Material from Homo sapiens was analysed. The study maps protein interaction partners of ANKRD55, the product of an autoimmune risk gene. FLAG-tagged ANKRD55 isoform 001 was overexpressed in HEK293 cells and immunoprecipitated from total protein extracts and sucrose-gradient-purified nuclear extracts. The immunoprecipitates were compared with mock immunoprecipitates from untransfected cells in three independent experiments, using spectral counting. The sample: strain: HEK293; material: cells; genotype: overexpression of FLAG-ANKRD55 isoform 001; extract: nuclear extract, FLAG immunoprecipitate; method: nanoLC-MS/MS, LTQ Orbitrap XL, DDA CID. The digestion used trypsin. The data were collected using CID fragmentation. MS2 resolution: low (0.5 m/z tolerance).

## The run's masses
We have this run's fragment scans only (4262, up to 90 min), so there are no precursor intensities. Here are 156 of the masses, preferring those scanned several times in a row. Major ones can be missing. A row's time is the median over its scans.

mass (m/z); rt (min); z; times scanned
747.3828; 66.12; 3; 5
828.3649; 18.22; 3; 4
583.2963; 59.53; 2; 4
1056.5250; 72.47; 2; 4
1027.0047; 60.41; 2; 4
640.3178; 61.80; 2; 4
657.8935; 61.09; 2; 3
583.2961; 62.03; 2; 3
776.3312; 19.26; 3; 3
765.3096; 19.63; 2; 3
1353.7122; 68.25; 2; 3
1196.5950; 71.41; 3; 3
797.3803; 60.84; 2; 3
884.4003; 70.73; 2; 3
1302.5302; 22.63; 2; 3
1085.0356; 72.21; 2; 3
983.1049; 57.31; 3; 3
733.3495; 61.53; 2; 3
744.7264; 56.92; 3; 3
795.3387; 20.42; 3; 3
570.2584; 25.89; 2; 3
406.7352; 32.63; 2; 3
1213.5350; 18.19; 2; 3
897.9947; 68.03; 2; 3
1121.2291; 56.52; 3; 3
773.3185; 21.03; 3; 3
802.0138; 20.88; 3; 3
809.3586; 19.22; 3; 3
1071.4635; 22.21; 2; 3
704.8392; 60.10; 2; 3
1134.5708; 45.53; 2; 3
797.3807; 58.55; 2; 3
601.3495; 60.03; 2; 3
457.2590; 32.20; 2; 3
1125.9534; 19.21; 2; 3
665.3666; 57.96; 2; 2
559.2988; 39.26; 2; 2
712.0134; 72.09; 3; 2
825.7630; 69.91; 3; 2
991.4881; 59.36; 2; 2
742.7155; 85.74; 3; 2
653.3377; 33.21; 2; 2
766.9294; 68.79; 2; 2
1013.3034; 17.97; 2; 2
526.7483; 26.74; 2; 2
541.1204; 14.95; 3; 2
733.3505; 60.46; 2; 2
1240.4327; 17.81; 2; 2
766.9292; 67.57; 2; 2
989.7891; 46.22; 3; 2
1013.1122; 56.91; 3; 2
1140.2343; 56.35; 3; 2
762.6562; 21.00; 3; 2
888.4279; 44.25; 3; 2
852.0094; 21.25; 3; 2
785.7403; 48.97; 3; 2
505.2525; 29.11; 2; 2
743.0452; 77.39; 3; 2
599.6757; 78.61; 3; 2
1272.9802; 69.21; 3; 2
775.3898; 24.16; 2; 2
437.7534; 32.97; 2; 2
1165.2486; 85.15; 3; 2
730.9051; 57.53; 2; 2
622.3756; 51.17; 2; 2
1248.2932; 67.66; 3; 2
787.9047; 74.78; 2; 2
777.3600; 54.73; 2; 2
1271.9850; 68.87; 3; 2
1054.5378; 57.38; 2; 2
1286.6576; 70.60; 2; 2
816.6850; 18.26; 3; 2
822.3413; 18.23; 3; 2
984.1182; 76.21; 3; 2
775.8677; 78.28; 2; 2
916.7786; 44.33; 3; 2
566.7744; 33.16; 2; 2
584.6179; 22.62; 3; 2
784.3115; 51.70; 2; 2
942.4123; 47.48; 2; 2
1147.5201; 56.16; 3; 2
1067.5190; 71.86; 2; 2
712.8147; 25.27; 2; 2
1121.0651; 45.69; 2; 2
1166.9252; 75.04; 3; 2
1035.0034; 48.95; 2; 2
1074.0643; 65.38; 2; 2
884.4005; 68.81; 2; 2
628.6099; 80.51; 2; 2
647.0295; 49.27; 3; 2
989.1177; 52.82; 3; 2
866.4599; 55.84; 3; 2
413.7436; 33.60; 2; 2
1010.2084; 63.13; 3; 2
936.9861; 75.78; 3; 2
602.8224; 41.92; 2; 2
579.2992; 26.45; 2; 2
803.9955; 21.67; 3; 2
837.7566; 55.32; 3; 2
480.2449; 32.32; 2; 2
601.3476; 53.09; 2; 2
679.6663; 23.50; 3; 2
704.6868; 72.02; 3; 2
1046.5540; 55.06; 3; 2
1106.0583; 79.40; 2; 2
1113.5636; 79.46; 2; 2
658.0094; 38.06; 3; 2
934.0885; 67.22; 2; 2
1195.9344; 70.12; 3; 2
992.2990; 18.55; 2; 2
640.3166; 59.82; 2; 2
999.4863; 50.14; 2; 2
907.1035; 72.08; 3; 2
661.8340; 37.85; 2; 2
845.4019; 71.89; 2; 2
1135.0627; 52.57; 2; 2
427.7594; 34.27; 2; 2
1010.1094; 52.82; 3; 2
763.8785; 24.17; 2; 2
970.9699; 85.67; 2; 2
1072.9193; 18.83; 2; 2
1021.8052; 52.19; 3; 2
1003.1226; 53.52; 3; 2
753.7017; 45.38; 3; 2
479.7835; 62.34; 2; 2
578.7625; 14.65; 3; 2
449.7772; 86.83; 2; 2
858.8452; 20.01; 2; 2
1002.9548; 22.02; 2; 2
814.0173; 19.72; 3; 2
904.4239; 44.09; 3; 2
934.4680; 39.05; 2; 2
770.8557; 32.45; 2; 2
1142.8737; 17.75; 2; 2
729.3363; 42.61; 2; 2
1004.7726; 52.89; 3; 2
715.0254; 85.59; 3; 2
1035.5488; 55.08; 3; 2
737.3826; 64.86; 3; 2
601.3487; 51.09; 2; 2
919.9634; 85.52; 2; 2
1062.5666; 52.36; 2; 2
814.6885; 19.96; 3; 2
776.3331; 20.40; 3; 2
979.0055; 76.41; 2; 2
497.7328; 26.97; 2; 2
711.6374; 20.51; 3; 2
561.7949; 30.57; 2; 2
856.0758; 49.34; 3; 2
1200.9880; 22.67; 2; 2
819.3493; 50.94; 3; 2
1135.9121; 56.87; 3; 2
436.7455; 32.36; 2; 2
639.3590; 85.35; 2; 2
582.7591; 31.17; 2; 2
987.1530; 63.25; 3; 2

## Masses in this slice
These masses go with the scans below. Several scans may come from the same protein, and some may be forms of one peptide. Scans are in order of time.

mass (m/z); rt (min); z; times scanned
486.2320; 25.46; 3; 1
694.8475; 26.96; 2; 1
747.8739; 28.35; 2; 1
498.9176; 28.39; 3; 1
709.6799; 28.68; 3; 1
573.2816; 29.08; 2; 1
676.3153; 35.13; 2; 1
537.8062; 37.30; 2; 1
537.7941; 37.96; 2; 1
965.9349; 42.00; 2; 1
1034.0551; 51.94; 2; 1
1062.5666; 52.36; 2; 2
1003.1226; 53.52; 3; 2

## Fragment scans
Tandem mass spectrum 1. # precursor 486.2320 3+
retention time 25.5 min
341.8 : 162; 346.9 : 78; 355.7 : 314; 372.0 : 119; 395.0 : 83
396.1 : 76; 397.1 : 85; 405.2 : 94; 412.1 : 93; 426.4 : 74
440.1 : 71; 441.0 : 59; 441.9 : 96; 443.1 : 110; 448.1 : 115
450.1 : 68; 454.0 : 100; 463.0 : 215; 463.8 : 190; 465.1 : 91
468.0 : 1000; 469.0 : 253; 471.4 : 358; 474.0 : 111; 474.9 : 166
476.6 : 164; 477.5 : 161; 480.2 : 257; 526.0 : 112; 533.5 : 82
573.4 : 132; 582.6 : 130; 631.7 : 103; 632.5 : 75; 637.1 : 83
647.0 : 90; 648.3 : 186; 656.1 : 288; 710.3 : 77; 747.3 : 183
Match: [+57.0215]-HSQYHVDGSLEK, probability 70%; else anything else, probability 30%
Matched peaks: 355.7 (b(5) 2+), 405.2 (b(6) 2+), 443.1 (y(8) 2+), 463.0 (b(7) 2+), 533.5 (y(5)), 573.4 (b(4)), 648.3 (y(6)), 656.1 (b(11) 2+), 710.3 (b(5)), 747.3 (y(7))

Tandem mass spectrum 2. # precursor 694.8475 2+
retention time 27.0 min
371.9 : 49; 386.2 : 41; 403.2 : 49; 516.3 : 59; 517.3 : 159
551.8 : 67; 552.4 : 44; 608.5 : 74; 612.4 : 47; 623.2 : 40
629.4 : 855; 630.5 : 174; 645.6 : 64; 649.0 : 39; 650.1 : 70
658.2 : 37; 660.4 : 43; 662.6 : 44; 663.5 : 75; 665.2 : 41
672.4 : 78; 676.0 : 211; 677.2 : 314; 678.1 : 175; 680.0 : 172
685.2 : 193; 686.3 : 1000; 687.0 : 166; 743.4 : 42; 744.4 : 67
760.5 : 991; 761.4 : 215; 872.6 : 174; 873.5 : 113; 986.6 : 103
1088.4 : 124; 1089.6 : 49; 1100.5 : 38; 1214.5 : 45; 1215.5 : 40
Match: [+57.0215]-SRSEQDLLNNR, probability 85%; else anything else, probability 15%
Matched peaks: 386.2 (y(3)-NH3), 403.2 (y(3)), 516.3 (y(4)), 517.3 (b(4)), 612.4 (y(5)-NH3), 629.4 (y(5)), 630.5 (y(5) iso1), 743.4 (b(6)-NH3), 744.4 (y(6)), 760.5 (b(6)), 761.4 (b(6) iso1), 872.6 (y(7)), 986.6 (b(8)), 1088.4 (y(9)), 1089.6 (y(9) iso1), 1100.5 (b(9)), 1214.5 (b(10)), 1215.5 (b(10) iso1)

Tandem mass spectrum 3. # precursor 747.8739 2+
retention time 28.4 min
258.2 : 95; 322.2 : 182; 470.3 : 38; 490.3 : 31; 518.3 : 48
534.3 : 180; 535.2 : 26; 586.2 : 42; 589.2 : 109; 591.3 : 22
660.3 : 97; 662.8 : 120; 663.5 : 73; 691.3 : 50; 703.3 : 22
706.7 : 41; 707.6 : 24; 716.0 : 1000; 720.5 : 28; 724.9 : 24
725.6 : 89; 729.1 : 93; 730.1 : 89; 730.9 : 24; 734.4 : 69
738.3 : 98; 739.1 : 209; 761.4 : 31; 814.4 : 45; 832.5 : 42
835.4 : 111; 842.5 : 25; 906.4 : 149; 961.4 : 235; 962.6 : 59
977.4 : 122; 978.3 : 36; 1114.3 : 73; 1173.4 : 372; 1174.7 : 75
Match: [+57.0215]-LPLHAATAEPDM[+15.9949]R, probability 70%; else anything else, probability 30%
Matched peaks: 322.2 (y(2)), 490.3 (a(4)), 518.3 (b(4)), 534.3 (y(4)), 535.2 (y(4) iso1), 589.2 (b(5)), 660.3 (b(6)), 662.8 (y(12) 2+), 734.4 (y(6)), 739.1 (prec-H2O 2+), 761.4 (b(7)), 814.4 (b(8)-H2O), 832.5 (b(8)), 835.4 (y(7)), 906.4 (y(8)), 961.4 (b(9)), 962.6 (b(9) iso1), 977.4 (y(9)), 978.3 (y(9) iso1), 1114.3 (y(10)), 1173.4 (b(11))

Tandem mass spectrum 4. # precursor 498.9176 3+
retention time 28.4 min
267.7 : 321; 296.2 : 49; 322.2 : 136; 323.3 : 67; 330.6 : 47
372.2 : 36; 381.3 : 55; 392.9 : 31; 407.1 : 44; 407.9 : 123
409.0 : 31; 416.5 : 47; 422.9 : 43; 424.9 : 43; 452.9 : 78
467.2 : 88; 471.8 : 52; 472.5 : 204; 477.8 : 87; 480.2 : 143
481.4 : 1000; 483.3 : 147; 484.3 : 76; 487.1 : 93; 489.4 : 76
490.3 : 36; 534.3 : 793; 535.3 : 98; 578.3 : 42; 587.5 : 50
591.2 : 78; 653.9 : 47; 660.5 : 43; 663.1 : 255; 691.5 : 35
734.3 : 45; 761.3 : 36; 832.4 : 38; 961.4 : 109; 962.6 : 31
Match: LPLH[+57.0215]AATAEPDM[+15.9949]R, probability 20%; else [+57.0215]-LPLHAATAEPDM[+15.9949]R, probability 10%; else anything else, probability 70%
Matched peaks (best match): 267.7 (y(4) 2+), 296.2 (a(3)), 322.2 (y(2)), 330.6 (b(6) 2+), 381.3 (b(7) 2+), 407.9 (b(8)-H2O 2+), 472.5 (b(9)-H2O 2+), 480.2 (y(9)-H2O 2+), 481.4 (b(9) 2+), 489.4 (y(9) 2+), 534.3 (y(4)), 535.3 (y(4) iso1), 587.5 (b(11) 2+), 660.5 (b(6)), 663.1 (y(5)), 691.5 (y(12) 2+), 734.3 (y(6)), 761.3 (b(7)), 832.4 (b(8)), 961.4 (b(9)), 962.6 (b(9) iso1)

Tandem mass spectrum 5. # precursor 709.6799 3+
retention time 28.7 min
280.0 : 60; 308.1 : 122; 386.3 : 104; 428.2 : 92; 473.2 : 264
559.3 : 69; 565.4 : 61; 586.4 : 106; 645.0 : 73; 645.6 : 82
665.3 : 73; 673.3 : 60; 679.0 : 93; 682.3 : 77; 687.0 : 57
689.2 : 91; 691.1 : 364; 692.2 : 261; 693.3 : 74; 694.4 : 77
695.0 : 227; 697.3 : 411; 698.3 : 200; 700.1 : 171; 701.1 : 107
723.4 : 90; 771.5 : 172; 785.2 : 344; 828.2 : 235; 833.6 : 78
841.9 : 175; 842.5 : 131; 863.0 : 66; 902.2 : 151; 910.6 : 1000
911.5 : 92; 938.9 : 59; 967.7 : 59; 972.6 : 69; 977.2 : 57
Match: [+57.0215]-HLHNPSSGQNFQHLSPNR, probability 65%; else anything else, probability 35%
Matched peaks: 308.1 (b(2)), 386.3 (y(3)), 473.2 (y(4)), 559.3 (b(4)), 565.4 (b(10) 2+), 586.4 (y(5)), 723.4 (y(6)), 771.5 (b(13) 2+), 785.2 (y(14) 2+), 828.2 (b(14) 2+), 841.9 (y(15) 2+), 910.6 (y(16) 2+), 977.2 (b(17) 2+)

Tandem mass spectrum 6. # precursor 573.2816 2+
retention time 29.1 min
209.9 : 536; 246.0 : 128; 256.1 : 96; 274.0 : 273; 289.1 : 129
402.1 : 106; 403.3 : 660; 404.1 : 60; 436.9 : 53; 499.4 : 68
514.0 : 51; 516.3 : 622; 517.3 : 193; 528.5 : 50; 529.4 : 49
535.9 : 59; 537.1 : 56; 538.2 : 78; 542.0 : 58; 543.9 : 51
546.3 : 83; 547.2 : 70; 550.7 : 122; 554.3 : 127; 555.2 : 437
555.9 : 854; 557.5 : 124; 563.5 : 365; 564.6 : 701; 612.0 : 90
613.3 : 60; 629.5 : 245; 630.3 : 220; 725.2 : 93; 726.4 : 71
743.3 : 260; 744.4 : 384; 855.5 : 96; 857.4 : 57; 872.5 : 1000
Relative to scan 2, the neutral mass is about 243.13 Da lighter. The peaks in common include that scan's y(3), y(4), y(5), y(6) and y(7). Moved by the same mass: that scan's b(4) to 274.0 (b(2) here), b(8) to 743.3 (b(6) here), b(9) to 857.4 (b(7) here).
Match: [+57.0215]-SEQDLLNNR, probability 65%; else anything else, probability 35%
Matched peaks: 246.0 (a(2)), 256.1 (b(2)-H2O), 274.0 (b(2)), 289.1 (y(2)), 402.1 (b(3)), 403.3 (y(3)), 404.1 (y(3) iso1), 436.9 (y(7) 2+), 516.3 (y(4)), 517.3 (y(4) iso1), 564.6 (prec-H2O 2+), 613.3 (b(5)-NH3), 629.5 (y(5)), 743.3 (b(6)), 744.4 (y(6)), 855.5 (y(7)-NH3), 857.4 (b(7)), 872.5 (y(7))

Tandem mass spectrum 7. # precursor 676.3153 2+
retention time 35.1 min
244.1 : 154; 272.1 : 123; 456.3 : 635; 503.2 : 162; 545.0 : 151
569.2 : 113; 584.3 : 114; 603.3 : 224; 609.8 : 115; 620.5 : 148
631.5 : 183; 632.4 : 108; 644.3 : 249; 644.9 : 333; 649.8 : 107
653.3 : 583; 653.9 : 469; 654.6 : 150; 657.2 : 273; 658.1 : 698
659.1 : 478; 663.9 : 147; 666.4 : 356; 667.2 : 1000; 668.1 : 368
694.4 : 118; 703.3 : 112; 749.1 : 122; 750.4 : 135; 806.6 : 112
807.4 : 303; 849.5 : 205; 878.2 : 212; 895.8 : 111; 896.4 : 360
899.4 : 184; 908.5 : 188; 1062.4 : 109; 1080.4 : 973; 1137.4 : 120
Match: unassigned

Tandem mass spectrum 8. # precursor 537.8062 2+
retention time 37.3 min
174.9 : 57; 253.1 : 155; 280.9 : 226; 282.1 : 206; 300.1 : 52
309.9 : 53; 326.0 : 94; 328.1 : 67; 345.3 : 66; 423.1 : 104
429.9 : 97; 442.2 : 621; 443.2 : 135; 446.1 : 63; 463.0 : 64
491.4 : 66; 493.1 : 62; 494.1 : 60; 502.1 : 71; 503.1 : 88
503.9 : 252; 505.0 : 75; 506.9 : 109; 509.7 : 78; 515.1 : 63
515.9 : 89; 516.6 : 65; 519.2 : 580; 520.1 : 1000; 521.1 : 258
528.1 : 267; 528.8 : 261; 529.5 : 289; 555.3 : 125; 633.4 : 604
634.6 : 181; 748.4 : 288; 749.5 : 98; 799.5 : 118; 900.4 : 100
Match: [+57.0215]-IRDLPFTR, probability 70%; else anything else, probability 30%
Matched peaks: 423.1 (y(3)), 442.2 (b(3)), 443.2 (b(3) iso1), 502.1 (y(4)-H2O), 520.1 (y(4)), 521.1 (y(4) iso1), 528.8 (prec-H2O 2+), 555.3 (b(4)), 633.4 (y(5)), 634.6 (y(5) iso1), 748.4 (y(6)), 749.5 (y(6) iso1), 799.5 (b(6)), 900.4 (b(7))

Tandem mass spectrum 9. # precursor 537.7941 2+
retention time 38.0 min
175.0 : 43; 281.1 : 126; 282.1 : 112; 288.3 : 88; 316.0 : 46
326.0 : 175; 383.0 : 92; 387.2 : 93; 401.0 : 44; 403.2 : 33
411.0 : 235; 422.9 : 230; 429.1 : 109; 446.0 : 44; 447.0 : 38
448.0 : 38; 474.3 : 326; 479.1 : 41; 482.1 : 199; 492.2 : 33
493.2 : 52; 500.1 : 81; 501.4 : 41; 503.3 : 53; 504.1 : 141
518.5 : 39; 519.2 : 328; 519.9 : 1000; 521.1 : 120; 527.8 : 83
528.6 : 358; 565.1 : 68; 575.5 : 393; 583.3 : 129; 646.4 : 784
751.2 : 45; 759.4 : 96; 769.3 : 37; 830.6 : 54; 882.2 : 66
Match: [+57.0215]-EELARMLR, probability 35%; else anything else, probability 65%
Matched peaks: 175.0 (y(1)), 288.3 (y(2)), 316.0 (b(2)), 411.0 (b(3)-H2O), 429.1 (b(3)), 482.1 (b(4)-H2O), 500.1 (b(4)), 528.6 (prec-H2O 2+), 575.5 (y(4)), 646.4 (y(5)), 759.4 (y(6)), 769.3 (b(6)-H2O)

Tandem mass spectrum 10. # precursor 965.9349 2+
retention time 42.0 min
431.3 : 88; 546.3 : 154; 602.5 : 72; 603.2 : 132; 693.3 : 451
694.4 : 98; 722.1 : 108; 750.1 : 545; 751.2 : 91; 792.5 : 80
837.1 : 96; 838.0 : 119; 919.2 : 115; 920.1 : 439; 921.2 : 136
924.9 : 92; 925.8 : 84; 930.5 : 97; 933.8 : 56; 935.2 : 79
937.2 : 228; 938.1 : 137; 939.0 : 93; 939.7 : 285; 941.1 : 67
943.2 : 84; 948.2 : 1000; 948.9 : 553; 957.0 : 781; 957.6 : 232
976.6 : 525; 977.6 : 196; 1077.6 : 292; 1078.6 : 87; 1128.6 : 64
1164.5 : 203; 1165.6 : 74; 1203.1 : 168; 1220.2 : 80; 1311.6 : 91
Match: [+57.0215]-QATM[+15.9949]DFSTPSVFDQQR, probability 60%; else anything else, probability 40%
Matched peaks: 431.3 (y(3)), 546.3 (y(4)), 602.5 (b(5)-H2O), 603.2 (b(5)-NH3), 693.3 (y(5)), 694.4 (y(5) iso1), 792.5 (y(6)), 838.0 (y(14) 2+), 957.0 (prec-H2O 2+), 976.6 (y(8)), 977.6 (y(8) iso1), 1077.6 (y(9)), 1078.6 (y(9) iso1), 1164.5 (y(10)), 1165.6 (y(10) iso1), 1311.6 (y(11))

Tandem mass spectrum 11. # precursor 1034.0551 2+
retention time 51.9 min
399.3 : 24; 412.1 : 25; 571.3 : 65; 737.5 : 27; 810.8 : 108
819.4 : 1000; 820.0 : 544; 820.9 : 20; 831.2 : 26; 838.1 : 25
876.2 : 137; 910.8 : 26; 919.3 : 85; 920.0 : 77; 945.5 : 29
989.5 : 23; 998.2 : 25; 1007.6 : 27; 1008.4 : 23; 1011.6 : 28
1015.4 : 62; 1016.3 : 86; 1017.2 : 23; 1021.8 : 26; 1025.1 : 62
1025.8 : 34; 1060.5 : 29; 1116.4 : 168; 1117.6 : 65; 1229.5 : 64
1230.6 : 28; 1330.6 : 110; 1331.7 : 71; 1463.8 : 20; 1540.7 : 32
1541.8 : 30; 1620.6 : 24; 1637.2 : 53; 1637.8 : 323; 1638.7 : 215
Match: TQSLPPITLGNNFLTASHR, probability 99%
Matched peaks: 399.3 (y(3)), 412.1 (b(4)-H2O), 571.3 (y(5)), 737.5 (b(7)), 810.8 (y(15)-H2O 2+ or y(15)-NH3 2+), 819.4 (y(15) 2+), 831.2 (y(7)), 876.2 (y(16) 2+), 919.3 (y(17) 2+), 945.5 (y(8)), 1025.1 (prec-H2O 2+), 1116.4 (y(10)), 1117.6 (y(10) iso1), 1229.5 (y(11)), 1230.6 (y(11) iso1), 1330.6 (y(12)), 1331.7 (y(12) iso1), 1540.7 (y(14)), 1541.8 (y(14) iso1), 1620.6 (y(15)-NH3), 1637.8 (y(15)), 1638.7 (y(15) iso1)

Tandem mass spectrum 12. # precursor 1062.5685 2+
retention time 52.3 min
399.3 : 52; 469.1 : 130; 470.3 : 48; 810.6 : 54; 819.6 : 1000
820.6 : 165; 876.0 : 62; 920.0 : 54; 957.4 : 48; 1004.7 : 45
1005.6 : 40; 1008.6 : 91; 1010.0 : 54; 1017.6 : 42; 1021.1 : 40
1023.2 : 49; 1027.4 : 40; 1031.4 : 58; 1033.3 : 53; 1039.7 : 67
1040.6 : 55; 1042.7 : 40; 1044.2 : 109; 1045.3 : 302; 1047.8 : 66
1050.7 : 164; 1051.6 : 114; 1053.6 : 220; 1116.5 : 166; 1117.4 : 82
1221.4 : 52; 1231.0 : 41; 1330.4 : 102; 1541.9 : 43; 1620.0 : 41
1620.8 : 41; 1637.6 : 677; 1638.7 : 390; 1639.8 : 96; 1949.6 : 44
Match: [+57.0215]-TQSLPPITLGNNFLTASHR, probability 35%; else anything else, probability 65%
Matched peaks: 399.3 (y(3)), 469.1 (b(4)-H2O), 810.6 (y(15)-H2O 2+), 819.6 (y(15) 2+), 876.0 (y(16) 2+), 1008.6 (b(9)), 1053.6 (prec-H2O 2+), 1116.5 (y(10)), 1117.4 (y(10) iso1), 1330.4 (y(12)), 1620.0 (y(15)-H2O), 1637.6 (y(15)), 1638.7 (y(15) iso1)

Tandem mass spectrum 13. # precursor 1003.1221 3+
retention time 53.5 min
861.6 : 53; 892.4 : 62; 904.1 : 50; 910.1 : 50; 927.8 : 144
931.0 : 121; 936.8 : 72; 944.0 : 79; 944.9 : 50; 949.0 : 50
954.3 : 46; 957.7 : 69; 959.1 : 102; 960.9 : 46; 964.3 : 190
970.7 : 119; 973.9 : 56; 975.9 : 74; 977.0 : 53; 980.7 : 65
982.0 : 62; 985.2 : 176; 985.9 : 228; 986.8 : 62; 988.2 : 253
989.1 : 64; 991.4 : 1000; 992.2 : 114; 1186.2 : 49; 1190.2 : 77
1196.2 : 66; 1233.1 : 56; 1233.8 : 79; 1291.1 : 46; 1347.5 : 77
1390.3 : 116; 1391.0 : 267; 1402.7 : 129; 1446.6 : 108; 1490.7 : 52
Match: GGEQAIKEGGAGGGFGSPMDIFDMFFGGGGR picked at isotope +1, probability 35%; else anything else, probability 65%
Matched peaks: 959.1 (b(21) 2+), 1446.6 (y(29) 2+)

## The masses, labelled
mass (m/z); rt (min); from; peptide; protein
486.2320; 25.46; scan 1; [+57.0215]-HSQYHVDGSLEK (uncertain); PGAM5, if the peptide is right
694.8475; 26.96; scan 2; [+57.0215]-SRSEQDLLNNR; ANKRD55
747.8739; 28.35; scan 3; [+57.0215]-LPLHAATAEPDM[+15.9949]R (uncertain); ANKRD55, if the peptide is right
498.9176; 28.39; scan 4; LPLH[+57.0215]AATAEPDM[+15.9949]R (only a guess); ANKRD55, if the peptide is right
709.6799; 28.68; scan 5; [+57.0215]-HLHNPSSGQNFQHLSPNR (uncertain); ANKRD55, if the peptide is right
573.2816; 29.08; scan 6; [+57.0215]-SEQDLLNNR (uncertain); ANKRD55, if the peptide is right
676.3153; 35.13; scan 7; not assigned; -
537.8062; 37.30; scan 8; [+57.0215]-IRDLPFTR (uncertain); ANKRD55, if the peptide is right
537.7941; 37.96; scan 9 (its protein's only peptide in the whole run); [+57.0215]-EELARMLR (only a guess); KRT4 (or a close relative), a contaminant, if the peptide is right (rests on one peptide)
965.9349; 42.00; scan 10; [+57.0215]-QATM[+15.9949]DFSTPSVFDQQR (uncertain); ANKRD55, if the peptide is right
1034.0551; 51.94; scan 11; TQSLPPITLGNNFLTASHR; ANKRD55
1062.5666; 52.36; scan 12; [+57.0215]-TQSLPPITLGNNFLTASHR (only a guess); ANKRD55, if the peptide is right
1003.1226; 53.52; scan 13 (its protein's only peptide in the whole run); GGEQAIKEGGAGGGFGSPMDIFDMFFGGGGR picked at isotope +1 (only a guess); DNAJA1, if the peptide is right (rests on one peptide)

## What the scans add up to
- Scans 2 and 11: 2 peptides of Ankyrin repeat domain-containing protein 55 (ANKRD55, Q3KP44). These scans cover residues 434-452 and 473-483 of its 614 residues. Scans 3, 4, 5, 6, 8, 10 and 12 may belong here too.